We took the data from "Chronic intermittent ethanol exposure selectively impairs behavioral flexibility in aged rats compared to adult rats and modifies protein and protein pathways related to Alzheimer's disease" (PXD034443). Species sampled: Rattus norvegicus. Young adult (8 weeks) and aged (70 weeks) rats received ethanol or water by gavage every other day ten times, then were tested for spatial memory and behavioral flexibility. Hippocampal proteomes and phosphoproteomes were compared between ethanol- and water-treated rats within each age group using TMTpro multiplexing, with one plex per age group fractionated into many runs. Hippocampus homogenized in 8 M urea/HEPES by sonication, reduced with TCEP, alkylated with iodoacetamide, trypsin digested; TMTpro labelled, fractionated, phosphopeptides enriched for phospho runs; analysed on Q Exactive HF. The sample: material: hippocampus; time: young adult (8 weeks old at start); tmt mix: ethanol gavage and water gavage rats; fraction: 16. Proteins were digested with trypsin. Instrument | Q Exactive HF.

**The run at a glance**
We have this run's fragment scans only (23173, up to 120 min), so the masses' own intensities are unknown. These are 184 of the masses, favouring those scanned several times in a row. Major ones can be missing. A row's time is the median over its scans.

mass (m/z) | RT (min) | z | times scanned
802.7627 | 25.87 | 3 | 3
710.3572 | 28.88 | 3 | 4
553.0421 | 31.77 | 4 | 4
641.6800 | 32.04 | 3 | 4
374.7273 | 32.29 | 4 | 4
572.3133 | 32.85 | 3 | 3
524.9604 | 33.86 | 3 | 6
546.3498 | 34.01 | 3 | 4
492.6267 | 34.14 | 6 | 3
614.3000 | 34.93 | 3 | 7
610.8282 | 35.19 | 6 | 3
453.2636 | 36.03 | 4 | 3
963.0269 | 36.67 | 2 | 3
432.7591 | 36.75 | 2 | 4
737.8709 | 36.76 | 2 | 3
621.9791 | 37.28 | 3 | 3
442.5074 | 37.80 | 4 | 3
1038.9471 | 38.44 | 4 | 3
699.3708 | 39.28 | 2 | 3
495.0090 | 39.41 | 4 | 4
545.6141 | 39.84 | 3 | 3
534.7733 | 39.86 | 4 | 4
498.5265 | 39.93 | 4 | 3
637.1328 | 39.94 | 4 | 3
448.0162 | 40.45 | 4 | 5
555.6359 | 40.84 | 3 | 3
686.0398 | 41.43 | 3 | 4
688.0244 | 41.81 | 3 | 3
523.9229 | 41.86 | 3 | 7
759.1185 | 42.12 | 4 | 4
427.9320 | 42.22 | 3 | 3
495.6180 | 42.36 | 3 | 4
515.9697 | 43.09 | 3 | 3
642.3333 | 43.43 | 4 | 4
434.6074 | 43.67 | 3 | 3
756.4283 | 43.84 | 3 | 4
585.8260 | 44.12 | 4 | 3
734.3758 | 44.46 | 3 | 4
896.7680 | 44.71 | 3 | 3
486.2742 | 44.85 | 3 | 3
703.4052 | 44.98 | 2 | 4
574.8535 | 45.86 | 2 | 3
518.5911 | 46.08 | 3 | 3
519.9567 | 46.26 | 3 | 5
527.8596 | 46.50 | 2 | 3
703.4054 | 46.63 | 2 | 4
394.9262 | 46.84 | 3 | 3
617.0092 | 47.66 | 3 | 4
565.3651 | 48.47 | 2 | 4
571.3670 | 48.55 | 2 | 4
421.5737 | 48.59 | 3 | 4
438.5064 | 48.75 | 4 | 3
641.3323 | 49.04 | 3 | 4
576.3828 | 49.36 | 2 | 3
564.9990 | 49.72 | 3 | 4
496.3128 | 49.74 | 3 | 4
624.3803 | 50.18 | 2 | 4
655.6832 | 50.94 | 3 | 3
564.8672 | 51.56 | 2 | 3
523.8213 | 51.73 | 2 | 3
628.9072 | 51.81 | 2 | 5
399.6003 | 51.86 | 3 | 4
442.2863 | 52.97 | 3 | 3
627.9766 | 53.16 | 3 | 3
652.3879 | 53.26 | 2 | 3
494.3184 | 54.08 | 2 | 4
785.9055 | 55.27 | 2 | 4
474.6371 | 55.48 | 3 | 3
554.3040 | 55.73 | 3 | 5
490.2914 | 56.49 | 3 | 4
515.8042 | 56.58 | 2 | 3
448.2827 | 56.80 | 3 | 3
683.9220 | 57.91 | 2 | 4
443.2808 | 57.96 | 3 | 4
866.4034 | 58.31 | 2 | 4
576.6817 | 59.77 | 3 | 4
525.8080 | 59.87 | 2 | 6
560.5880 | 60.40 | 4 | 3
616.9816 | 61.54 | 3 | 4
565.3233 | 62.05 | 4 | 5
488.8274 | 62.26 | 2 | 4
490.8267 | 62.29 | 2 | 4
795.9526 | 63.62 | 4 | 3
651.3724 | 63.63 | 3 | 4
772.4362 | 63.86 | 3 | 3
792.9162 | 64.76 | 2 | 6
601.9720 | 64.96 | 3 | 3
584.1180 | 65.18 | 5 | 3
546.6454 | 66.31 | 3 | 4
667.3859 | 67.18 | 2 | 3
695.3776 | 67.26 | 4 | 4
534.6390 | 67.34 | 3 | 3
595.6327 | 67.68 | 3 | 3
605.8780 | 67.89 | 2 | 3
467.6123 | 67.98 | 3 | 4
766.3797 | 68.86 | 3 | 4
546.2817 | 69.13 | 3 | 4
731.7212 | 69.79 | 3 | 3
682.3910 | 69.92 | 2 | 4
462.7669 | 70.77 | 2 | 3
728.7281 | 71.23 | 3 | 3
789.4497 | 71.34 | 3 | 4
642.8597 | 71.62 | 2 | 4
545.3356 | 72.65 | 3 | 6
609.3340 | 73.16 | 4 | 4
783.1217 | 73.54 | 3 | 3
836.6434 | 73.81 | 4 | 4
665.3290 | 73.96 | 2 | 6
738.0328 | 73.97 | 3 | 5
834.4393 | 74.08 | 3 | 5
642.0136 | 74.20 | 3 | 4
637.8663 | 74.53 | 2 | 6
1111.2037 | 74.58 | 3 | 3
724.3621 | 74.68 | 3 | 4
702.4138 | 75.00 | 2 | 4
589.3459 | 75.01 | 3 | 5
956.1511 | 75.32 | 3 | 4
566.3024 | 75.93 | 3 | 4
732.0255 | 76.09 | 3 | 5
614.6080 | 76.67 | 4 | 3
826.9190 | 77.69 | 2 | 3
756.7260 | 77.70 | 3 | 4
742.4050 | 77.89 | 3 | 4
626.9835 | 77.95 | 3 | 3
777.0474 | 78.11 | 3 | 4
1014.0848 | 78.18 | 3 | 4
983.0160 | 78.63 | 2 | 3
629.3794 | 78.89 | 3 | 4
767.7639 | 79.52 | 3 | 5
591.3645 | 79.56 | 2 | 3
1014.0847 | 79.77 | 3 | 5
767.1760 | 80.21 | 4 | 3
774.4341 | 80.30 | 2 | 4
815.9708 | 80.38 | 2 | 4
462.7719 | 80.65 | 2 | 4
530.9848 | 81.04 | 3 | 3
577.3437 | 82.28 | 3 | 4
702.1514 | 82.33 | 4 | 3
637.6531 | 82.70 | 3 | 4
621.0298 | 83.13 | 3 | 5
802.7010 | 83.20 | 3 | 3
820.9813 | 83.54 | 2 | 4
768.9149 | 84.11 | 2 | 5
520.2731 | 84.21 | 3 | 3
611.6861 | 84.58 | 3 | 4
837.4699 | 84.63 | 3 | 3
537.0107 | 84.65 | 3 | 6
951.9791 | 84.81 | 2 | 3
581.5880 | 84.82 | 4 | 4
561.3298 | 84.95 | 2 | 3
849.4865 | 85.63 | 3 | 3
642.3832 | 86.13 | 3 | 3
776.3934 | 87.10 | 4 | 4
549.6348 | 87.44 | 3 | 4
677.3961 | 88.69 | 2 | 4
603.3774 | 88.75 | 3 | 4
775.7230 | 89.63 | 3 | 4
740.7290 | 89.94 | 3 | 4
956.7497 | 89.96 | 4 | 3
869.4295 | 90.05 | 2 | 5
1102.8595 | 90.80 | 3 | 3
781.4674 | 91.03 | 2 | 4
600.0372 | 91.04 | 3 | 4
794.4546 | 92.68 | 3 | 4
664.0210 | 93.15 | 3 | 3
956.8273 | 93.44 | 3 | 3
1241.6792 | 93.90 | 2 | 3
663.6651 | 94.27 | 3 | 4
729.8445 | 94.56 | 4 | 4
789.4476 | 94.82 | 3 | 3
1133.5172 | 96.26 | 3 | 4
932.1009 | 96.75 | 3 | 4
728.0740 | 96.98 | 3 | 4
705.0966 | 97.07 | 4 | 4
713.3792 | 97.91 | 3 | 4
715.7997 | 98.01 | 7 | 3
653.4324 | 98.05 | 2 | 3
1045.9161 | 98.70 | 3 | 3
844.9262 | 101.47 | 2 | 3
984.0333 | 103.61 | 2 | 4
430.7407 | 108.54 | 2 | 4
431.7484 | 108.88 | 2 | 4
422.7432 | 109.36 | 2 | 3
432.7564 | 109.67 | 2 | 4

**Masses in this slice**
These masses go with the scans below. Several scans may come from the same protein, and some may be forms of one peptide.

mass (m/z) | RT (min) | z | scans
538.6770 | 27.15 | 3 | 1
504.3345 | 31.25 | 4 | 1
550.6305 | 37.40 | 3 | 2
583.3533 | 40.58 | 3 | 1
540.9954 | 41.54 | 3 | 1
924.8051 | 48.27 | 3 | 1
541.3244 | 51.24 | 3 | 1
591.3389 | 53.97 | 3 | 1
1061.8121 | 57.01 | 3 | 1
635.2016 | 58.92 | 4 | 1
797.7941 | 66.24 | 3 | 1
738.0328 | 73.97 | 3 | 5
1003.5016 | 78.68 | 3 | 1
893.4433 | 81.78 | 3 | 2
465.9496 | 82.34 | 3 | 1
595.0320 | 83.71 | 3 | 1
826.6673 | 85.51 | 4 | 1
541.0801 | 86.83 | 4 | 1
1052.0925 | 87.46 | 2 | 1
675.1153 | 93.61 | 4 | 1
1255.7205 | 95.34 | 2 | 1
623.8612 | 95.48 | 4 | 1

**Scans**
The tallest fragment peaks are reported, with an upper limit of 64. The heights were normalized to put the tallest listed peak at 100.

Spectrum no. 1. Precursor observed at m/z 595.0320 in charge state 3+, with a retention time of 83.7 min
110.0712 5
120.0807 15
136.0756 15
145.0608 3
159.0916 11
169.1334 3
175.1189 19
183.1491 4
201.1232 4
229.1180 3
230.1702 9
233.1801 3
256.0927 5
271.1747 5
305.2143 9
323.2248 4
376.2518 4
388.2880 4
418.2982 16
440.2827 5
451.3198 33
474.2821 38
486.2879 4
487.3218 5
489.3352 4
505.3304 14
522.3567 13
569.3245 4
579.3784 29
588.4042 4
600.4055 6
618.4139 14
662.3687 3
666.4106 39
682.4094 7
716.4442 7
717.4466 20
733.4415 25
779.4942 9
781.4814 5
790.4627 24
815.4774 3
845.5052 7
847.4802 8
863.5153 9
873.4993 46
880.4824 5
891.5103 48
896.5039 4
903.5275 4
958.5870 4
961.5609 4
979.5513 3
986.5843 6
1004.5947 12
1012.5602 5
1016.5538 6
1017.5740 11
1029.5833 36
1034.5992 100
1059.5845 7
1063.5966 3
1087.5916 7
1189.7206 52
Marked peaks: none
Candidate peptides: unidentified

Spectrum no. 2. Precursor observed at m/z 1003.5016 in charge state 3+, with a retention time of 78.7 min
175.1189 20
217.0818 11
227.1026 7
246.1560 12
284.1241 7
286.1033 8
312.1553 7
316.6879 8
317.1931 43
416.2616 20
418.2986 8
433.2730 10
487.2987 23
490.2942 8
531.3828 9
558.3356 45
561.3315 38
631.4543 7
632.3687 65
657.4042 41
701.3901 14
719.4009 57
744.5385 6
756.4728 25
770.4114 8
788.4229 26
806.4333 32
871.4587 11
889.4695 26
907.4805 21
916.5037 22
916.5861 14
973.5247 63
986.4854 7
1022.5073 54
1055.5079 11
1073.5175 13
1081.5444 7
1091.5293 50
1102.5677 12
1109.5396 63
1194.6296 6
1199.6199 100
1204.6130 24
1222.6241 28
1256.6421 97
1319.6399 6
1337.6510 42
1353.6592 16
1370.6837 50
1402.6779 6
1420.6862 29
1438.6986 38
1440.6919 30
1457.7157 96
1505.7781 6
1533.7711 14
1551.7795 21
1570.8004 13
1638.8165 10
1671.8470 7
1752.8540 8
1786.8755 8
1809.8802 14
Marked peaks: y1 at 175.1189, y2 at 246.1560, y3 at 317.1931, y4 at 416.2616, y5 at 487.2987, y6 at 558.3356, y7 at 657.4042, y8 at 756.4728, y9 at 916.5037, y10 at 973.5247, y11 at 1102.5677, y12 at 1199.6199, y13 at 1256.6421, y14 at 1370.6837, y15 at 1457.7157, y16 at 1570.8004, y17 at 1671.8470, y18 at 1786.8755, b2 at 433.2730, b3 at 490.2942, b4 at 561.3315, b5 at 632.3687, b6 at 719.4009, b7 at 806.4333, b8 at 907.4805, b9 at 1022.5073, b10 at 1109.5396, b11 at 1222.6241, b12 at 1337.6510, b13 at 1438.6986, b14 at 1551.7795, b15 at 1638.8165, b16 at 1752.8540, b17 at 1809.8802, y14-NH3 at 1353.6592, y15-NH3 at 1440.6919, b6-H2O at 701.3901, b7-H2O at 788.4229, b8-H2O at 889.4695, b10-H2O at 1091.5293, b11-H2O at 1204.6130, b12-H2O at 1319.6399, b13-H2O at 1420.6862, b14-H2O at 1533.7711, a10 at 1081.5444, a11 at 1194.6296, int. TD at 217.0818, int. PE at 227.1026, int. GPE at 284.1241
Candidate peptides: {"(tmtpro)-GAGAASSTDSLDTLSNGPEGC(cam)VVAAVAAR": "99%"}
From: a variant or close relative of Neurofilament heavy polypeptide (Nefh, P16884)

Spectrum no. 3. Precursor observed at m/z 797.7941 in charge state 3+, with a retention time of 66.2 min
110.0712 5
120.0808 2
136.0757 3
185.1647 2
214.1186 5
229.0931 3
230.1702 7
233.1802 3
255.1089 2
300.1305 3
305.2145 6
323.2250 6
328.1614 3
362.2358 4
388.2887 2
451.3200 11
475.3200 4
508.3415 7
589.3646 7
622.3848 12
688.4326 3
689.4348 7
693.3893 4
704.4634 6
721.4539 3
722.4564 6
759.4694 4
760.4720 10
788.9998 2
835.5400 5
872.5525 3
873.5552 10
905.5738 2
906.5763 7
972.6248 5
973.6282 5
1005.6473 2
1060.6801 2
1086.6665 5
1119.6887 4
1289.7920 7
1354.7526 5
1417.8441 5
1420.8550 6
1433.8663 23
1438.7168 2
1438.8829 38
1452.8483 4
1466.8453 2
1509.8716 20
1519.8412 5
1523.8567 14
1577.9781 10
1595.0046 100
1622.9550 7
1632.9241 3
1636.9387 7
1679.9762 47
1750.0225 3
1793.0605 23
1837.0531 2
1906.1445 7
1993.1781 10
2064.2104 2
Marked peaks: y1 at 451.3200, y4 at 704.4634, y7 at 1060.6801, y9 at 1289.7920, y10 at 1452.8483, y11 at 1509.8716, y12 at 1622.9550, y13 at 1679.9762, y14 at 1793.0605, y15 at 1906.1445, y16 at 1993.1781, y17 at 2064.2104, b2 at 214.1186, b3 at 328.1614, int. NNA at 300.1305, immonium Y at 136.0757, tag ion at 305.2145
Candidate peptides: {"VNNASLIGLGYTQSLRPGVK(tmtpro)": "98%"}
From: Non-selective voltage-gated ion channel VDAC3 (Vdac3, Q9R1Z0)

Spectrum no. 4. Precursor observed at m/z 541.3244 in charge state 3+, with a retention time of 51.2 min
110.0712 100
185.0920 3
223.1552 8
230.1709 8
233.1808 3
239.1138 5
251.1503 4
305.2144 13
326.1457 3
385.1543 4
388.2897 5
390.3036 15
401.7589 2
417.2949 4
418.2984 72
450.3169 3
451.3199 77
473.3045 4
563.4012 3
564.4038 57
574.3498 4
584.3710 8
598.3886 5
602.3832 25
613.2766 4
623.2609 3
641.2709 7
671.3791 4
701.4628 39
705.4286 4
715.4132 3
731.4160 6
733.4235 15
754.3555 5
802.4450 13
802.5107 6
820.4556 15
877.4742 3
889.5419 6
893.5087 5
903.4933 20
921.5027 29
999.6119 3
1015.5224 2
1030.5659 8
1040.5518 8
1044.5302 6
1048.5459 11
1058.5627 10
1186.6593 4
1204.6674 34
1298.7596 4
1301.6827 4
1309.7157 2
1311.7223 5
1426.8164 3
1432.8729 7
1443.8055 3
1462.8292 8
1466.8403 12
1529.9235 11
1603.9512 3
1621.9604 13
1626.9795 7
Marked peaks: y1 at 451.3199, y2 at 564.4038, y3 at 701.4628, y4 at 802.5107, y4^2 at 401.7589, y5 at 889.5419, y8 at 1204.6674, b1 at 418.2984, b3 at 602.3832, b4 at 733.4235, b5 at 820.4556, b6 at 921.5027, b7 at 1058.5627, y8-H2O at 1186.6593, b3-H2O at 584.3710, b4-H2O at 715.4132, b5-H2O at 802.4450, b6-H2O at 903.4933, b7-H2O at 1040.5518, a1 at 390.3036, a4 at 705.4286, a6 at 893.5087, a7 at 1030.5659, p at 1621.9604, int. PS at 185.0920, int. HI-CO at 223.1552, int. TH at 239.1138, int. HI at 251.1503, int. STH at 326.1457, int. PSMSTH at 641.2709, immonium H at 110.0712, tag ion at 305.2144
Candidate peptides: {"(tmtpro)-IPSMSTHIK(tmtpro)": "99%"}
From: Neurofilament heavy polypeptide (Nefh, P16884)

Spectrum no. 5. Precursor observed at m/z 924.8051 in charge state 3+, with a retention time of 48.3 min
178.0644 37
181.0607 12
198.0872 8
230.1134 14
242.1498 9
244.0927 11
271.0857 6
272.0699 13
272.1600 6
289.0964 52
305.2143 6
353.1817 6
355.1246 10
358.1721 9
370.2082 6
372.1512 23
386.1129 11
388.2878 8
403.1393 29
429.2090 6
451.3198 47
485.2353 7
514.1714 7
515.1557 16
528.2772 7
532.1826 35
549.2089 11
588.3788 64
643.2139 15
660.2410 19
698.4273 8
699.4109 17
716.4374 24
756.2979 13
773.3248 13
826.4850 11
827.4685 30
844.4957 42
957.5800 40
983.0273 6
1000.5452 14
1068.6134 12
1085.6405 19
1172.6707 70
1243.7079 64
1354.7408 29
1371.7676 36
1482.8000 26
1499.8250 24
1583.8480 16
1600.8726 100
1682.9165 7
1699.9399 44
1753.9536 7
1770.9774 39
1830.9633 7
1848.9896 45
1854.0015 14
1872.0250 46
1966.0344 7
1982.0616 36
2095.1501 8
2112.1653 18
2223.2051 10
Marked peaks: y1 at 451.3198, y2 at 588.3788, y3 at 716.4374, y4 at 844.4957, y5 at 957.5800, y6 at 1085.6405, y7 at 1172.6707, y8 at 1243.7079, y9 at 1371.7676, y10 at 1499.8250, y11 at 1600.8726, y12 at 1699.9399, y13 at 1770.9774, y14 at 1872.0250, y15^2 at 1000.5452, b2 at 289.0964, b3 at 403.1393, b4 at 532.1826, b5 at 660.2410, b6 at 773.3248, y3-H2O at 698.4273, y3-NH3 at 699.4109, y4-H2O at 826.4850, y4-NH3 at 827.4685, y6-NH3 at 1068.6134, y9-NH3 at 1354.7408, y10-NH3 at 1482.8000, y11-NH3 at 1583.8480, y12-NH3 at 1682.9165, y13-NH3 at 1753.9536, y14-H2O at 1854.0015, y15-H2O at 1982.0616, y16-H2O at 2095.1501, y17-H2O at 2223.2051, b2-H2O at 271.0857, b2-NH3 at 272.0699, b3-NH3 at 386.1129, b4-H2O at 514.1714, b4-NH3 at 515.1557, b5-NH3 at 643.2139, b6-NH3 at 756.2979, int. QT at 230.1134, int. QL at 242.1498, int. NE at 244.0927, int. TAV at 272.1600, int. TQQ at 358.1721, int. QLQ at 370.2082, int. QNE at 372.1512, int. TQQA at 429.2090, int. NEQL at 485.2353, tag ion at 305.2143
Candidate peptides: {"C(cam)QNEQLQTAVTQQASQIQQHK(tmtpro)": "99%"}
From: General vesicular transport factor p115 (Uso1, P41542)

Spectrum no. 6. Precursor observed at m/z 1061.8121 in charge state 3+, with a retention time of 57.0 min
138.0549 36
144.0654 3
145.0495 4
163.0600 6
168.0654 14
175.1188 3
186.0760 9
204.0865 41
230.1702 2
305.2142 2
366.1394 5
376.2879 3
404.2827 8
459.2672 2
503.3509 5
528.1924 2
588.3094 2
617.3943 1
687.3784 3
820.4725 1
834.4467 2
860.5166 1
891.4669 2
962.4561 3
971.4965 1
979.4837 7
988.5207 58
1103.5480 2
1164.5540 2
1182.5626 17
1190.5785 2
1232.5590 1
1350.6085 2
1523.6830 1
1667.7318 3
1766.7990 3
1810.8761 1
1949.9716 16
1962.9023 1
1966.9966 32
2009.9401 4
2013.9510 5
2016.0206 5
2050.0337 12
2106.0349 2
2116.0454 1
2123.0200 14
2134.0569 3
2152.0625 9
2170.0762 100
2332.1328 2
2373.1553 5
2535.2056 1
Marked peaks: y1 at 175.1188, y4 at 459.2672, y5 at 588.3094, y6 at 687.3784, y7 at 834.4467, y8 at 891.4669, y9 at 988.5207, y10 at 1103.5480, y11 at 1190.5785, y12 at 1350.6085, b1 at 404.2827, b2 at 503.3509, b3 at 617.3943, b6 at 979.4837, y9-NH3 at 971.4965, b6-NH3 at 962.4561, a1 at 376.2879, HexNAc fragment at 138.0549, HexNAc fragment at 144.0654, HexNAc-2H2O at 168.0654, HexNAc-H2O at 186.0760, HexNAc at 204.0865, HexHexNAc at 366.1394, Hex2HexNAc at 528.1924, Y0 at 1966.9966, Y1 at 2170.0762, Y2 at 2373.1553, Y3 at 2535.2056, tag ion at 305.2142
Candidate peptides: {"(tmtpro)-VVN(HexNAc2Hex5)C(cam)SDPGFVENAVR": "90%"}
From: Multiple domain complement regulator 1 (Csmd1, Q45NC2)

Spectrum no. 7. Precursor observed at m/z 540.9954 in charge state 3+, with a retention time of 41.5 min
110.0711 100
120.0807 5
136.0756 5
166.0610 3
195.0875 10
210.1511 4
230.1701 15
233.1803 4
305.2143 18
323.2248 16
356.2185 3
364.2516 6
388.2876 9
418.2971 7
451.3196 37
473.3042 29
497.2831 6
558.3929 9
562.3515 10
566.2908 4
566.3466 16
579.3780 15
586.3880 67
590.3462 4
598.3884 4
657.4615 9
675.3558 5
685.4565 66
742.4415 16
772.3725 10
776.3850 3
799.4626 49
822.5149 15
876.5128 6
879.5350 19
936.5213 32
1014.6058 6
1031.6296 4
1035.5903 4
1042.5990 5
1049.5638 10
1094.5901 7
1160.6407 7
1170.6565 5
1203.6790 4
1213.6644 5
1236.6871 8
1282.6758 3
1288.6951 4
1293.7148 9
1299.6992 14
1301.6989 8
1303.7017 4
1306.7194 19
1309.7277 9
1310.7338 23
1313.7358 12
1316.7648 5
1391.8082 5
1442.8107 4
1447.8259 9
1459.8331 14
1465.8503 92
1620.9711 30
Marked peaks: y1 at 451.3196, y2 at 579.3780, y3 at 742.4415, y4 at 799.4626, y5 at 936.5213, y6 at 1035.5903, b2 at 473.3042, b3 at 586.3880, b4 at 685.4565, b5 at 822.5149, b6 at 879.5350, b7 at 1042.5990, b8 at 1170.6565, y2-NH3 at 562.3515, a3 at 558.3929, a4 at 657.4615, a7 at 1014.6058, p at 1620.9711, int. HG at 195.0875, immonium H at 110.0711, immonium Y at 136.0756, tag ion at 305.2143
Candidate peptides: {"(tmtpro)-PALVHGYQK(tmtpro)": "99%"}
From: ATP-dependent (S)-NAD(P)H-hydrate dehydratase (Naxd, D4AAT7)

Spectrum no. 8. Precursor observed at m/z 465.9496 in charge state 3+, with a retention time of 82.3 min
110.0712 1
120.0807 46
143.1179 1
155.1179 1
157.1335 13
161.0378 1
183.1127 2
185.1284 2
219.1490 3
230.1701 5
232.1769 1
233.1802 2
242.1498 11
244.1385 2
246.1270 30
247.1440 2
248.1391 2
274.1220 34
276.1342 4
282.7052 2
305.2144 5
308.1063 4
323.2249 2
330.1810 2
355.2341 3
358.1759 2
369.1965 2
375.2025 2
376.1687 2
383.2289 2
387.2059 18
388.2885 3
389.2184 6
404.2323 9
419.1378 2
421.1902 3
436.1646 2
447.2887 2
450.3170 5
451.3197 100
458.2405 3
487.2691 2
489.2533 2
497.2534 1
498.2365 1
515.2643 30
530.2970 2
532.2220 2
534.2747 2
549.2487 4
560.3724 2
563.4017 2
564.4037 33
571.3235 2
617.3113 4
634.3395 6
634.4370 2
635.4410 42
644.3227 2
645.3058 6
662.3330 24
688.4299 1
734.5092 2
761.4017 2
Marked peaks: y1 at 451.3197, y2 at 564.4037, y2^2 at 282.7052, y3 at 635.4410, y4 at 734.5092, b2 at 274.1220, b3 at 387.2059, b4 at 515.2643, b5 at 662.3330, b6 at 761.4017, b3-H2O at 369.1965, b4-H2O at 497.2534, b4-NH3 at 498.2365, b5-H2O at 644.3227, b5-NH3 at 645.3058, a2 at 246.1270, a4 at 487.2691, a5 at 634.3395, int. AI-CO at 157.1335, int. AI at 185.1284, int. FV-CO at 219.1490, int. LQ at 242.1498, int. FV at 247.1440, int. QF-CO at 248.1391, int. QF at 276.1342, int. ILQ at 355.2341, int. QFV at 375.2025, int. LQF at 389.2184, immonium F at 120.0807, tag ion at 305.2144
Candidate peptides: {"C(cam)ILQFVAIK(tmtpro)": "99%"}
From: ADP-ribose pyrophosphatase, mitochondrial (Nudt9, Q5XIG0)

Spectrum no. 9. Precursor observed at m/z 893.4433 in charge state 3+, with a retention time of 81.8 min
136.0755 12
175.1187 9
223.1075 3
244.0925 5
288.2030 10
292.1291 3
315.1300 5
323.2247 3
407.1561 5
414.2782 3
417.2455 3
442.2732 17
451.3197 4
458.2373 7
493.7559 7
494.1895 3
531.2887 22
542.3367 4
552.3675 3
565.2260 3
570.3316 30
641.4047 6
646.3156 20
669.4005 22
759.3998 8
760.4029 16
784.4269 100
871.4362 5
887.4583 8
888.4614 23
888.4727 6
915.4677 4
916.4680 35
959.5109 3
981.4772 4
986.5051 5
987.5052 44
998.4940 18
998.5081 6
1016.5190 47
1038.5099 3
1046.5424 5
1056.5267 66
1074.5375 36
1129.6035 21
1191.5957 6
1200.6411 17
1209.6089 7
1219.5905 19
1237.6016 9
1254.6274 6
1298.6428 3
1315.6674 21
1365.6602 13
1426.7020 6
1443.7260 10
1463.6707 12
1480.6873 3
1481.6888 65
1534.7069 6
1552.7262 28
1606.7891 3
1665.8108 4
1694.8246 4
Marked peaks: y1 at 175.1187, y2 at 288.2030, y3 at 417.2455, y4 at 531.2887, y5 at 646.3156, y6 at 759.3998, y7 at 887.4583, b1 at 442.2732, b2 at 570.3316, b3 at 669.4005, b4 at 784.4269, b5 at 915.4677, b5^2 at 458.2373, b6 at 986.5051, b6^2 at 493.7559, y8-NH3 at 998.4940, a1 at 414.2782, a2 at 542.3367, a3 at 641.4047, int. QD at 244.0925, int. YQ at 292.1291, int. QDA at 315.1300, int. YQD at 407.1561, int. SYQD at 494.1895, immonium Y at 136.0755
Candidate peptides: {"(tmtpro)-HQVDMASYQDAIQQLDNELR": "99%"}
From: Neurofilament heavy polypeptide (Nefh, P16884)

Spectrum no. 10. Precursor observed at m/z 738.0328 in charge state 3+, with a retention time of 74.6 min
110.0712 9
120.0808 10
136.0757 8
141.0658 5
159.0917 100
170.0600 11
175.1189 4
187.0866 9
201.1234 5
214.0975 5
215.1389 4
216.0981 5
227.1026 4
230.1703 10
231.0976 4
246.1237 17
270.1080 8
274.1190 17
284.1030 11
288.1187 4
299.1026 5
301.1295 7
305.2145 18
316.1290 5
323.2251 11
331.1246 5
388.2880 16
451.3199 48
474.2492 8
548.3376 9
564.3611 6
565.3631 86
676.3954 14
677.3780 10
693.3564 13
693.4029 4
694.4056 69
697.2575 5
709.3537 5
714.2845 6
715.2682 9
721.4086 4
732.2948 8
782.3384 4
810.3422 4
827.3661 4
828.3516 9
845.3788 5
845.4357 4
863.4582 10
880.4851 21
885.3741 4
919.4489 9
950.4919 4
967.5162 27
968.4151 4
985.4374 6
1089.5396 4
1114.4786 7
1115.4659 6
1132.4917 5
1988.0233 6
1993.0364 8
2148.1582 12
Marked peaks: y1 at 451.3199, y2 at 565.3631, y3 at 694.4056, y4 at 880.4851, y5 at 967.5162, b2 at 301.1295, b6 at 732.2948, b7 at 845.3788, b10 at 1132.4917, y2-NH3 at 548.3376, y3-H2O at 676.3954, y3-NH3 at 677.3780, y4-NH3 at 863.4582, y5-NH3 at 950.4919, b2-NH3 at 284.1030, b6-H2O at 714.2845, b6-NH3 at 715.2682, b7-H2O at 827.3661, b7-NH3 at 828.3516, b8-NH3 at 885.3741, b9-H2O at 985.4374, b10-H2O at 1114.4786, b10-NH3 at 1115.4659, int. IS at 201.1234, int. TL at 215.1389, int. NT at 216.0981, int. TE at 231.0976, int. SW-CO at 246.1237, int. GTE-H2O at 270.1080, int. SW at 274.1190, int. GTE at 288.1187, int. WE at 316.1290, int. NTD at 331.1246, immonium W at 159.0917, tag ion at 305.2145
Candidate peptides: {"WNTDNTLGTEISWENK(tmtpro)": "99%"}
From: Non-selective voltage-gated ion channel VDAC3 (Vdac3, Q9R1Z0)

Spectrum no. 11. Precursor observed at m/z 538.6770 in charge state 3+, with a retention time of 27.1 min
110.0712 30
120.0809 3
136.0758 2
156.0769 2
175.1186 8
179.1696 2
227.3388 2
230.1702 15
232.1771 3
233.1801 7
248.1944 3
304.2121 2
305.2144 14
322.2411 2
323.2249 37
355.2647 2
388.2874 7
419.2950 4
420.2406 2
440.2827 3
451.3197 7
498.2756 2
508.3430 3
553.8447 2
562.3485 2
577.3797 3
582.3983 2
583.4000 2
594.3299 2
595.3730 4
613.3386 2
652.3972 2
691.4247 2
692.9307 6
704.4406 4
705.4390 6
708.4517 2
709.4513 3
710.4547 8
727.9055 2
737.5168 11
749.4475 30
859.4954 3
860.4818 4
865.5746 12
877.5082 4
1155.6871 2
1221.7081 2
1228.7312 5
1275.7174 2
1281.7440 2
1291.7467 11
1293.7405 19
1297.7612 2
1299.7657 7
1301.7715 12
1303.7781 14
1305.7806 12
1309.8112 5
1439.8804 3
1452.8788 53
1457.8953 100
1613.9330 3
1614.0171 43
Marked peaks: y1 at 451.3197, y2 at 508.3430, y3 at 595.3730, y4 at 652.3972, y5 at 749.4475, y6 at 877.5082, b1 at 737.5168, b2 at 865.5746, b5^2 at 553.8447, y6-H2O at 859.4954, y6-NH3 at 860.4818, p at 1614.0171, tag ion at 305.2144
Candidate peptides: {"(tmtpro)-K(tmtpro)QPGSGK(tmtpro)": "90%"}
From: Neuronal pentraxin-1 (Nptx1, P47971)

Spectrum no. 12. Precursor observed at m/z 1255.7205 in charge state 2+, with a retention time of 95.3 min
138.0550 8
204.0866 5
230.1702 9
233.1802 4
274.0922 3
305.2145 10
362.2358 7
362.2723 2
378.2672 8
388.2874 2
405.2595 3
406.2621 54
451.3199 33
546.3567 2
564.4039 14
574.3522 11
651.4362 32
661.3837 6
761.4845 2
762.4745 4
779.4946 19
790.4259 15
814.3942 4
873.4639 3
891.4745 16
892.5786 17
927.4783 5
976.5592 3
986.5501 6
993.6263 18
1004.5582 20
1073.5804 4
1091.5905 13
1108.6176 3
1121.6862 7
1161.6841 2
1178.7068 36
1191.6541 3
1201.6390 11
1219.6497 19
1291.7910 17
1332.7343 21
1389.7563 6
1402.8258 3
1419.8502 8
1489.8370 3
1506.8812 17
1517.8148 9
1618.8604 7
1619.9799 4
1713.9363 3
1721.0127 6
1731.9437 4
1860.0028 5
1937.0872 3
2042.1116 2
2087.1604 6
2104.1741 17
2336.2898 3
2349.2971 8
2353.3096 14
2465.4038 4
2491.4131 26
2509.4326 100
Marked peaks: y1 at 451.3199, y2 at 564.4039, y3 at 651.4362, y4 at 779.4946, y5 at 892.5786, y6 at 993.6263, y7 at 1121.6862, y8 at 1178.7068, y9 at 1291.7910, y10 at 1419.8502, y11 at 1506.8812, y13 at 1721.0127, y15 at 1937.0872, b1 at 406.2621, b3 at 574.3522, b4 at 661.3837, b5 at 790.4259, b6 at 891.4745, b7 at 1004.5582, b8 at 1091.5905, b9 at 1219.6497, b10 at 1332.7343, b11 at 1389.7563, b12 at 1517.8148, b13 at 1618.8604, b14 at 1731.9437, b15 at 1860.0028, y4-H2O at 761.4845, y4-NH3 at 762.4745, y8-NH3 at 1161.6841, y10-NH3 at 1402.8258, y17-H2O at 2087.1604, b6-H2O at 873.4639, b7-H2O at 986.5501, b8-H2O at 1073.5804, b9-H2O at 1201.6390, b14-H2O at 1713.9363, b17-H2O at 2042.1116, a1 at 378.2672, a3 at 546.3567, a7 at 976.5592, a9 at 1191.6541, tag ion at 305.2145
Candidate peptides: {"(tmtpro)-TPASETLSQLGQTLQSLK(tmtpro)": "99%"}
From: Neuronal pentraxin-1 (Nptx1, P47971)

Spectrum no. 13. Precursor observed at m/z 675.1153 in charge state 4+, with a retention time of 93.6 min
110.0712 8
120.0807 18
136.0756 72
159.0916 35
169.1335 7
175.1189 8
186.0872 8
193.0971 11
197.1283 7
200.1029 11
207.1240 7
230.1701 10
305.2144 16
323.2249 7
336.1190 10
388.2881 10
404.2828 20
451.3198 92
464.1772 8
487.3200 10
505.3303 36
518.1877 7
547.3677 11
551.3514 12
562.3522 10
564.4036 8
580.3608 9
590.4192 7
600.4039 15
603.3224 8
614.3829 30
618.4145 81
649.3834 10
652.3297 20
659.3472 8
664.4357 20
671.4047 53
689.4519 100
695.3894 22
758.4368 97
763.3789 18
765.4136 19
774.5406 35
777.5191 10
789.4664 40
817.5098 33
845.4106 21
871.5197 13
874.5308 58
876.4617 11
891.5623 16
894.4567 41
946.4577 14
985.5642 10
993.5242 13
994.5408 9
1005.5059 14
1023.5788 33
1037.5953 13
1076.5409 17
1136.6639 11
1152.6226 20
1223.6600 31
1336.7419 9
Marked peaks: y1 at 451.3198, y2 at 614.3829, y3 at 671.4047, y4 at 758.4368, y5 at 871.5197, y6 at 985.5642, b1 at 404.2828, b2 at 505.3303, b3 at 618.4145, b4 at 689.4519, b5 at 817.5098, b6 at 874.5308, b7 at 1037.5953, b8 at 1152.6226, b9 at 1223.6600, b10 at 1336.7419, b2-H2O at 487.3200, b3-H2O at 600.4039, a3 at 590.4192, int. QG at 186.0872, int. AQ at 200.1029, int. GYD at 336.1190, int. QGYD at 464.1772, immonium Y at 136.0756, tag ion at 305.2144
Candidate peptides: {"(tmtpro)-VTIAQGYDALSSMANISGYK(tmtpro)": "99%"}
From: proton-translocating NAD(P)(+) transhydrogenase (Nnt, A0A8I6A0P0)
Likely also present: (tmtpro)-EELLPHLLPLLK(tmtpro) (3+), giving y2 at 564.4036, y4 at 774.5406, b4 at 789.4664, b6 at 1023.5788, b7 at 1136.6639

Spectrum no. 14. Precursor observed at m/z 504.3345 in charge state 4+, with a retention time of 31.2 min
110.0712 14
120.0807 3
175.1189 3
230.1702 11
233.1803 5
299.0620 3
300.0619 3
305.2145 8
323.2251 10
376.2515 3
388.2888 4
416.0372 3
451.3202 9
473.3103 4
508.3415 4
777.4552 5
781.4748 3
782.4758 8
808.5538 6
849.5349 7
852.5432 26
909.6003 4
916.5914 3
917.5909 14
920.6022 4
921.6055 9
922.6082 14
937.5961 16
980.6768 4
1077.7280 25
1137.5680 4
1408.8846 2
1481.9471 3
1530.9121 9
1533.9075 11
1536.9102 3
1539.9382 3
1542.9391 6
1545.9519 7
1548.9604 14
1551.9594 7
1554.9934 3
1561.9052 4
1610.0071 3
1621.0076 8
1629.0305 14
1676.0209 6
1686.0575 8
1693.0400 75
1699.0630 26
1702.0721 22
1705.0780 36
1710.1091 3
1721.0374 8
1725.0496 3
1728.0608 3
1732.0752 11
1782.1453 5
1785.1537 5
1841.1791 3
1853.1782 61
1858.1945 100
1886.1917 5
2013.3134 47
Marked peaks: y1 at 451.3202, y3 at 980.6768, y4 at 1077.7280, b1 at 376.2515, b2 at 808.5538, b3 at 937.5961, a3 at 909.6003, tag ion at 305.2145
Candidate peptides: {"(tmtpro)-AK(tmtpro)EPPK(tmtpro)K(tmtpro)": "90%"}
From: Neurofilament heavy polypeptide (Nefh, P16884)

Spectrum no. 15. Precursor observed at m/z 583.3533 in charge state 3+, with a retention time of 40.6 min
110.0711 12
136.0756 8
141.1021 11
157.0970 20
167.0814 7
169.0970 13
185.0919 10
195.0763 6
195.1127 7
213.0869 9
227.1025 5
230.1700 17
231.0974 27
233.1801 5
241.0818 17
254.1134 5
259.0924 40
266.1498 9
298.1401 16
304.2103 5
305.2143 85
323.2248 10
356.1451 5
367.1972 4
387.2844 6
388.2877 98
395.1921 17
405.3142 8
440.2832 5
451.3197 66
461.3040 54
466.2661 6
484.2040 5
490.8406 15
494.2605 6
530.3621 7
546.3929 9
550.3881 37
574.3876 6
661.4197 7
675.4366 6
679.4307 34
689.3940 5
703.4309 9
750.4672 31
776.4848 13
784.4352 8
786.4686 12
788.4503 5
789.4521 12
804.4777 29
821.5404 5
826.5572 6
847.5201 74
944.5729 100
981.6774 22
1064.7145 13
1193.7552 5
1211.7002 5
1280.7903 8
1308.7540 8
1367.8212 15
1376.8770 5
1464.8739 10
Marked peaks: y1 at 451.3197, y2 at 550.3881, y3 at 679.4307, y4 at 750.4672, y5 at 847.5201, y6 at 944.5729, y7 at 1376.8770, b2 at 259.0924, b4 at 804.4777, y3-H2O at 661.4197, b2-H2O at 241.0818, b4-H2O at 786.4686, a2 at 231.0974, a4 at 776.4848, int. PA-CO at 141.1021, int. PA at 169.0970, int. PP at 195.1127, int. PPA at 266.1498, int. PAE at 298.1401, int. PPAE at 395.1921, int. PPAEV at 494.2605, int. K(tmtpro)P at 530.3621, int. IK(tmtpro) at 546.3929, int. EIK(tmtpro) at 675.4366, tag ion at 305.2143
Candidate peptides: {"EEIK(tmtpro)PPAEVK(tmtpro)": "99%"}
From: Neurofilament heavy polypeptide (Nefh, P16884)

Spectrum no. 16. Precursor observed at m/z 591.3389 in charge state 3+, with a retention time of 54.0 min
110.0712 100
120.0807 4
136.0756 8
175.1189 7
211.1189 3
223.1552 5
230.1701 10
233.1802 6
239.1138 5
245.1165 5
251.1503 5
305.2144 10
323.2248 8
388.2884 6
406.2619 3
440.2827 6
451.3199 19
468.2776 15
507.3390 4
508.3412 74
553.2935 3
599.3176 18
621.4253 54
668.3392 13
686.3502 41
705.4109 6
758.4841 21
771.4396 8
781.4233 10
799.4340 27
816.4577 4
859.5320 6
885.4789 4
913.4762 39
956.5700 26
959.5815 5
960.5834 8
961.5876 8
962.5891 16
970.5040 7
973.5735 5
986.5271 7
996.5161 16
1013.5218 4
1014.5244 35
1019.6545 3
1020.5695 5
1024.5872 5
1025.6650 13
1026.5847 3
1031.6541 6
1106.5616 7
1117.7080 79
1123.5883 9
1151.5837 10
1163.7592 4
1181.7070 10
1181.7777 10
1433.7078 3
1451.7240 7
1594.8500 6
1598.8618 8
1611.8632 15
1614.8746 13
Marked peaks: y1 at 451.3199, y2 at 508.3412, y3 at 621.4253, y4 at 758.4841, y5 at 859.5320, y6 at 973.5735, b1 at 468.2776, b2 at 599.3176, b3 at 686.3502, b4 at 799.4340, b5 at 913.4762, b6 at 1014.5244, b7 at 1151.5837, b3-H2O at 668.3392, b4-H2O at 781.4233, b6-H2O at 996.5161, a1 at 440.2827, a4 at 771.4396, a5 at 885.4789, a6 at 986.5271, a7 at 1123.5883, int. TH-CO at 211.1189, int. HL-CO at 223.1552, int. TH at 239.1138, int. HL at 251.1503, immonium H at 110.0712, immonium Y at 136.0756, tag ion at 305.2144
Candidate peptides: {"(tmtpro)-YMSINTHLGK(tmtpro)": "99%"}
From: Casein kinase I isoform gamma-3 (Csnk1g3, Q62763) (or a close relative)

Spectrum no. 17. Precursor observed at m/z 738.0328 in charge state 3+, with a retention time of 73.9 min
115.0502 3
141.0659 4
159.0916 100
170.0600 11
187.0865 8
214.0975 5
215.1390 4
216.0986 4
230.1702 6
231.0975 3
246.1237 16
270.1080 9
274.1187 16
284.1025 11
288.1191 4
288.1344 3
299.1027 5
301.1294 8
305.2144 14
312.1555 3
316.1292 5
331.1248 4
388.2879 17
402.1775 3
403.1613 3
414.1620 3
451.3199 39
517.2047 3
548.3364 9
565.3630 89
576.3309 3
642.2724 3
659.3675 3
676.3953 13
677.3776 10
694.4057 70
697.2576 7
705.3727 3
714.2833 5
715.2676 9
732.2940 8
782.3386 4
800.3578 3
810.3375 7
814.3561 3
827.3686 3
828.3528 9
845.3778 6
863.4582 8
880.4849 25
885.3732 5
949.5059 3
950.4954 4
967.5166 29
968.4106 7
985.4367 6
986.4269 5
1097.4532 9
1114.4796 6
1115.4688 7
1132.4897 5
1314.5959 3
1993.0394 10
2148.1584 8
The same precursor as scan 10. The peaks in common include that scan's b6, b7, b10, y1, y2, y3, y4 and y5.
Marked peaks: y1 at 451.3199, y2 at 565.3630, y3 at 694.4057, y4 at 880.4849, y5 at 967.5166, b2 at 301.1294, b3 at 402.1775, b4 at 517.2047, b6 at 732.2940, b7 at 845.3778, b10 at 1132.4897, y2-NH3 at 548.3364, y3-H2O at 676.3953, y3-NH3 at 677.3776, y4-NH3 at 863.4582, y5-H2O at 949.5059, y5-NH3 at 950.4954, b2-NH3 at 284.1025, b6-H2O at 714.2833, b6-NH3 at 715.2676, b7-H2O at 827.3686, b7-NH3 at 828.3528, b8-NH3 at 885.3732, b9-H2O at 985.4367, b9-NH3 at 986.4269, b10-H2O at 1114.4796, b10-NH3 at 1115.4688, b12-H2O at 1314.5959, int. TL at 215.1390, int. NT at 216.0986, int. TE at 231.0975, int. SW-CO at 246.1237, int. GTE-H2O at 270.1080, int. SW at 274.1187, int. GTE at 288.1191, int. WE-CO at 288.1344, int. WE at 316.1292, int. NTD at 331.1248, int. SWE at 403.1613, immonium W at 159.0916, tag ion at 305.2144
Candidate peptides: {"WNTDNTLGTEISWENK(tmtpro)": "99%"}
From: Non-selective voltage-gated ion channel VDAC3 (Vdac3, Q9R1Z0)

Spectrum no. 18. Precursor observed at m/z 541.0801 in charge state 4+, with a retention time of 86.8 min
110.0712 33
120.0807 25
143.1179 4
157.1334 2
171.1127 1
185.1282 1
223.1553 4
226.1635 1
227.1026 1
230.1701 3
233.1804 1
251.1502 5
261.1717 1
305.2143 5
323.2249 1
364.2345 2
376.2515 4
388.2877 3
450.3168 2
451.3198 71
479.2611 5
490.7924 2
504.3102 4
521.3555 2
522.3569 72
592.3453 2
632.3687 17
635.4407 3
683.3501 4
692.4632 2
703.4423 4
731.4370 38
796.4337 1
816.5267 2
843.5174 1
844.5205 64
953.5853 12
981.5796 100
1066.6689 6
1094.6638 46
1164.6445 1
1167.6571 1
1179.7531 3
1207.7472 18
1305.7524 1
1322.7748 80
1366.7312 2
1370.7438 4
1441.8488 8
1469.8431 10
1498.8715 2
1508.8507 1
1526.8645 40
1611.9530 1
Marked peaks: y1 at 451.3198, y1^2 at 226.1635, y2 at 522.3569, y3 at 635.4407, y4 at 692.4632, b1 at 376.2515, b2 at 504.3102, b3 at 632.3687, b4 at 731.4370, b5 at 844.5205, b6 at 981.5796, b7 at 1094.6638, b8 at 1207.7472, b9 at 1322.7748, b10 at 1469.8431, b11 at 1526.8645, b9-NH3 at 1305.7524, b11-H2O at 1508.8507, a4 at 703.4423, a5 at 816.5267, a6 at 953.5853, a7 at 1066.6689, a8 at 1179.7531, a10 at 1441.8488, a11 at 1498.8715, int. GL-CO at 143.1179, int. LA-CO at 157.1334, int. GL at 171.1127, int. LA at 185.1282, int. IH-CO at 223.1553, int. IH at 251.1502, int. IHI at 364.2345, int. HIID at 479.2611, immonium H at 110.0712, immonium F at 120.0807, tag ion at 305.2143
Candidate peptides: {"(tmtpro)-AQQVIHIIDFGLAK(tmtpro)": "99%"}
From: Casein kinase I isoform gamma-3 (Csnk1g3, Q62763)

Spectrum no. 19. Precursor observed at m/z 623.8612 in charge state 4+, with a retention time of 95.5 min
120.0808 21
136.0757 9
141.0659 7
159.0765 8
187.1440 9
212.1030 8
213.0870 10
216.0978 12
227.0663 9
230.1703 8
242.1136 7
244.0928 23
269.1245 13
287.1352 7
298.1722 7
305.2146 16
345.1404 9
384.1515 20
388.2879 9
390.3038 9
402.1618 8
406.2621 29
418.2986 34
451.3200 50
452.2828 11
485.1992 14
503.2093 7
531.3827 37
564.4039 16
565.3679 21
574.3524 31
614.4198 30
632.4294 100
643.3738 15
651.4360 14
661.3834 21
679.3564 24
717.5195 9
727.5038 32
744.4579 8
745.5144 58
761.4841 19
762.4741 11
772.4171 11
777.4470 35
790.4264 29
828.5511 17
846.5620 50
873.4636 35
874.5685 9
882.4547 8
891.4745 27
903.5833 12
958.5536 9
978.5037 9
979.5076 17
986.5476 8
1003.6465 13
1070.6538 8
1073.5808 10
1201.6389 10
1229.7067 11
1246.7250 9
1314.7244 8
Marked peaks: y1 at 451.3200, y2 at 564.4039, y3 at 651.4360, b1 at 406.2621, b3 at 574.3524, b4 at 661.3834, b5 at 790.4264, b6 at 891.4745, b8 at 1073.5808, b9 at 1201.6389, b10 at 1314.7244, y4-H2O at 761.4841, y4-NH3 at 762.4741, y5-H2O at 874.5685, b4-H2O at 643.3738, b5-H2O at 772.4171, b6-H2O at 873.4636, b7-H2O at 986.5476, int. GQT-H2O at 269.1245, int. GQT at 287.1352, tag ion at 305.2146
Candidate peptides: {"(tmtpro)-TPASETLS(-h2o)QLGQTLQSLK(tmtpro)": "35%", "(tmtpro)-TPASETLSQLGQTLQS(-h2o)LK(tmtpro)": "15%", "(tmtpro)-TPASETLSQLGQT(-h2o)LQSLK(tmtpro)": "10%"}
The peaks do not settle the modification site.
From: Neuronal pentraxin-1 (Nptx1, P47971), if the peptide is right

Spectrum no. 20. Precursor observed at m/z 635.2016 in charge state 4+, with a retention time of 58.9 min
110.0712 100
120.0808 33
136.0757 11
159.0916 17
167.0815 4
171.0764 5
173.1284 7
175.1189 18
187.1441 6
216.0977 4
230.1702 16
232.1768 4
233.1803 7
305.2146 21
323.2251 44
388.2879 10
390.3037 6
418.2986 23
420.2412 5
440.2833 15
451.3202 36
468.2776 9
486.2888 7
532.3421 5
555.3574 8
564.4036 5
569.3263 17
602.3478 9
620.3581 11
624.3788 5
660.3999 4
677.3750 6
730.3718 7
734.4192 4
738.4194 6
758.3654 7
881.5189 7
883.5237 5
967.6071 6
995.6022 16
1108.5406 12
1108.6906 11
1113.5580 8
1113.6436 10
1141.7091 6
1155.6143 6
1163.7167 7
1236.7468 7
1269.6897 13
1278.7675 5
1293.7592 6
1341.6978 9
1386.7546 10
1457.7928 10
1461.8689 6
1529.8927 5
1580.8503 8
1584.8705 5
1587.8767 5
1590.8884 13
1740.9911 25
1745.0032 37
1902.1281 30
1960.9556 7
Marked peaks: none
Candidate peptides: unassigned

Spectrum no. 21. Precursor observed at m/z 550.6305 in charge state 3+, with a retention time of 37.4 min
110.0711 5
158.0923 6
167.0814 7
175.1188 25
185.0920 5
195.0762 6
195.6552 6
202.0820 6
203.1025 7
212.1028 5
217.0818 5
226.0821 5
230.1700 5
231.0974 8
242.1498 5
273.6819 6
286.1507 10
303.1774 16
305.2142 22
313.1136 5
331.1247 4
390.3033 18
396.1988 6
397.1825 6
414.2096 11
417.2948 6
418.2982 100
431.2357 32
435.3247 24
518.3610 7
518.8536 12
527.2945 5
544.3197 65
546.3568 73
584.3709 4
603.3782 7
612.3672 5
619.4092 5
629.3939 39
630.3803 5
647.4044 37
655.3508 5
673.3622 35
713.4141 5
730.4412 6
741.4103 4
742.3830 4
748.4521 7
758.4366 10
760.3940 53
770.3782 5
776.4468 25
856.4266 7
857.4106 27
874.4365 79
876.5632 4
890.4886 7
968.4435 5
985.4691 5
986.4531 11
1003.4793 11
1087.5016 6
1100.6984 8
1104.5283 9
Marked peaks: y1 at 175.1188, y2 at 303.1774, y3 at 431.2357, y4 at 544.3197, y5 at 673.3622, y6 at 760.3940, y7 at 874.4365, y8 at 1003.4793, y9 at 1104.5283, b1 at 418.2982, b2 at 546.3568, b3 at 647.4044, b4 at 776.4468, b5 at 890.4886, y1-NH3 at 158.0923, y2-NH3 at 286.1507, y3-NH3 at 414.2096, y4-NH3 at 527.2945, y5-H2O at 655.3508, y6-H2O at 742.3830, y7-H2O at 856.4266, y7-NH3 at 857.4106, y8-H2O at 985.4691, y8-NH3 at 986.4531, y9-NH3 at 1087.5016, b3-H2O at 629.3939, b3-NH3 at 630.3803, b4-H2O at 758.4366, a1 at 390.3033, a2 at 518.3610, a3 at 619.4092, a4 at 748.4521, int. NS at 202.0820, int. TE-CO at 203.1025, int. SE at 217.0818, int. TE at 231.0974, int. LQ at 242.1498, int. ENS-H2O at 313.1136, int. ENS at 331.1247, tag ion at 305.2142
Candidate peptides: {"(tmtpro)-LQTENSELQQR": "99%"}
From: General vesicular transport factor p115 (Uso1, P41542)

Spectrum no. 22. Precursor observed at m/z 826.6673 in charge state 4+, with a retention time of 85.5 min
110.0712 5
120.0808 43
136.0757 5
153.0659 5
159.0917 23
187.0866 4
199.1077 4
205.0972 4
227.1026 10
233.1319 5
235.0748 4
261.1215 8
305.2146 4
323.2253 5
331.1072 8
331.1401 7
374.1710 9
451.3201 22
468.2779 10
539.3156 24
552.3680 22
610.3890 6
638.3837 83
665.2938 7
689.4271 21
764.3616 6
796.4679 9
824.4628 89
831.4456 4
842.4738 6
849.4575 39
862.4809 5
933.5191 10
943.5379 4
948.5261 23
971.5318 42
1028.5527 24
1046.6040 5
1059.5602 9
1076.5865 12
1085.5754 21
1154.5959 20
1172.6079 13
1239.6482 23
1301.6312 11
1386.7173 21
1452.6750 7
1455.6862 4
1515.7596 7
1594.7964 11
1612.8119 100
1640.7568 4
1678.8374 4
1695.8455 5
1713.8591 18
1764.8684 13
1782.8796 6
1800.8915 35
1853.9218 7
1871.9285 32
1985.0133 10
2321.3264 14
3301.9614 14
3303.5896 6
Marked peaks: y1 at 451.3201, y2 at 552.3680, y3 at 689.4271, y4 at 849.4575, y5 at 948.5261, y6 at 1076.5865, y7 at 1239.6482, y8 at 1386.7173, y9 at 1515.7596, y10 at 1612.8119, y11 at 1713.8591, y12 at 1800.8915, y13 at 1871.9285, y14 at 1985.0133, b1 at 468.2779, b2 at 539.3156, b3 at 638.3837, b4 at 824.4628, b5 at 971.5318, b6 at 1028.5527, b7 at 1085.5754, b8 at 1172.6079, y4-H2O at 831.4456, y6-NH3 at 1059.5602, y10-H2O at 1594.7964, y11-H2O at 1695.8455, y12-H2O at 1782.8796, y13-H2O at 1853.9218, b8-H2O at 1154.5959, b9-H2O at 1301.6312, a3 at 610.3890, a4 at 796.4679, a5 at 943.5379, int. TP at 199.1077, int. FG at 205.0972, int. PE at 227.1026, int. SM(ox) at 235.0748, int. PEF at 374.1710, int. PEFYQ at 665.2938, int. PEFYQV at 764.3616, immonium H at 110.0712, immonium F at 120.0808, immonium Y at 136.0757, immonium W at 159.0917, tag ion at 305.2146
Candidate peptides: {"(tmtpro)-YAVWFGGSM(ox)LASTPEFYQVC(cam)HTK(tmtpro)": "99%"}
From: Actin-related protein 3 (Actr3, Q4V7C7)

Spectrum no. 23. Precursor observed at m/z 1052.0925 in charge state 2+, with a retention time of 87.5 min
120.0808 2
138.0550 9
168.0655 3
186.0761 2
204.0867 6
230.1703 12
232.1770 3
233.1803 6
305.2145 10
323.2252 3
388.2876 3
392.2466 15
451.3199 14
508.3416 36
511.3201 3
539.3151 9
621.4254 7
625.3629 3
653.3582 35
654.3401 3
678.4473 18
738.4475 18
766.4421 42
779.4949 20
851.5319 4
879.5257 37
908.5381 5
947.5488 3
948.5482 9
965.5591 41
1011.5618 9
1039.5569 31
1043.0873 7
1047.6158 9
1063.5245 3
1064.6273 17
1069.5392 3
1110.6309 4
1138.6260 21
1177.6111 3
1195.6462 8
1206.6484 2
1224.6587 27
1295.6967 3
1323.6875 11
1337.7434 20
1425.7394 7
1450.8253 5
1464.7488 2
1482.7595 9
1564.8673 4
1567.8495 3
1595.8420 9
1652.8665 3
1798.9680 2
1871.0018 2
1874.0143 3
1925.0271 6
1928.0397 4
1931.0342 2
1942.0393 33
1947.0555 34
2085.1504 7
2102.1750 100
Marked peaks: y1 at 451.3199, y2 at 508.3416, y3 at 621.4254, y4 at 678.4473, y5 at 779.4949, y6 at 908.5381, y7 at 965.5591, y8 at 1064.6273, y9 at 1224.6587, y10 at 1337.7434, y11 at 1450.8253, y12 at 1564.8673, b1 at 392.2466, b2 at 539.3151, b3 at 653.3582, b4 at 766.4421, b5 at 879.5257, b6 at 1039.5569, b7 at 1138.6260, b8 at 1195.6462, b10 at 1425.7394, b11 at 1482.7595, b12 at 1595.8420, b13 at 1652.8665, y7-H2O at 947.5488, y9-H2O at 1206.6484, b11-H2O at 1464.7488, a2 at 511.3201, a3 at 625.3629, a4 at 738.4475, a5 at 851.5319, a6 at 1011.5618, a7 at 1110.6309, a12 at 1567.8495, p-H2O^2 at 1043.0873, immonium F at 120.0808, tag ion at 305.2145
Candidate peptides: {"(tmtpro)-SFNILC(cam)VGETGIGK(tmtpro)": "99%"}
From: Septin-8 (Septin8, B0BNF1)

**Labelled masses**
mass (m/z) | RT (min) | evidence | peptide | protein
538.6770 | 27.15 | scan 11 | (tmtpro)-K(tmtpro)QPGSGK(tmtpro) | Nptx1
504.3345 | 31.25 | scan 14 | (tmtpro)-AK(tmtpro)EPPK(tmtpro)K(tmtpro) | Nefh
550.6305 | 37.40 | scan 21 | (tmtpro)-LQTENSELQQR | Uso1
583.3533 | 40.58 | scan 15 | EEIK(tmtpro)PPAEVK(tmtpro) | Nefh
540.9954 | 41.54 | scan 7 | (tmtpro)-PALVHGYQK(tmtpro) | Naxd
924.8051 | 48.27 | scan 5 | C(cam)QNEQLQTAVTQQASQIQQHK(tmtpro) | Uso1
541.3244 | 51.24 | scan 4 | (tmtpro)-IPSMSTHIK(tmtpro) | Nefh
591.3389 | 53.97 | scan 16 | (tmtpro)-YMSINTHLGK(tmtpro) | Csnk1g3 (or a close relative)
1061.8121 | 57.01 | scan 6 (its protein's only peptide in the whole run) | (tmtpro)-VVN(HexNAc2Hex5)C(cam)SDPGFVENAVR | Csmd1 (rests on one peptide)
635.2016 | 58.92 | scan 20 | unlabelled | -
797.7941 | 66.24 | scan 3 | VNNASLIGLGYTQSLRPGVK(tmtpro) | Vdac3
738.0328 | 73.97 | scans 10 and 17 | WNTDNTLGTEISWENK(tmtpro) | Vdac3
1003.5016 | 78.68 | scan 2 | (tmtpro)-GAGAASSTDSLDTLSNGPEGC(cam)VVAAVAAR | a variant or close relative of Nefh
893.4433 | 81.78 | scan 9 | (tmtpro)-HQVDMASYQDAIQQLDNELR | Nefh
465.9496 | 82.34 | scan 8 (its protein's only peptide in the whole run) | C(cam)ILQFVAIK(tmtpro) | Nudt9 (rests on one peptide)
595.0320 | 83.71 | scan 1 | unlabelled | -
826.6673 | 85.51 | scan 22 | (tmtpro)-YAVWFGGSM(ox)LASTPEFYQVC(cam)HTK(tmtpro) | Actr3
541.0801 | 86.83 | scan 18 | (tmtpro)-AQQVIHIIDFGLAK(tmtpro) | Csnk1g3
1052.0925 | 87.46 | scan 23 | (tmtpro)-SFNILC(cam)VGETGIGK(tmtpro) | Septin8
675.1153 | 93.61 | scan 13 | (tmtpro)-VTIAQGYDALSSMANISGYK(tmtpro) | Nnt
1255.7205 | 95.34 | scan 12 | (tmtpro)-TPASETLSQLGQTLQSLK(tmtpro) | Nptx1
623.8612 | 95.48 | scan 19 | (tmtpro)-TPASETLS(-h2o)QLGQTLQSLK(tmtpro) (only a guess) | Nptx1, if the peptide is right

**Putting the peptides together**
- Scans 2, 4, 9, 14 and 15: 5 peptides of Neurofilament heavy polypeptide (Nefh, P16884) or of its close relatives.
- Scans 3, 10 and 17: 2 peptides of Non-selective voltage-gated ion channel VDAC3 (Vdac3, Q9R1Z0). These scans cover residues 75-90 and 237-256 of its 283 residues.
- Scans 5 and 21: 2 peptides of General vesicular transport factor p115 (Uso1, P41542). These scans cover residues 678-698 and 811-821 of its 959 residues.
- Scans 11 and 12: 2 peptides of Neuronal pentraxin-1 (Nptx1, P47971). These scans cover residues 109-115 and 124-141 of its 432 residues. Scan 19 may belong here too.
- Scans 16 and 18: 2 peptides of Casein kinase I isoform gamma-3 (Csnk1g3, Q62763). These scans cover residues 177-190 and 215-224 of its 448 residues. 1 of the peptides could also come from a close relative.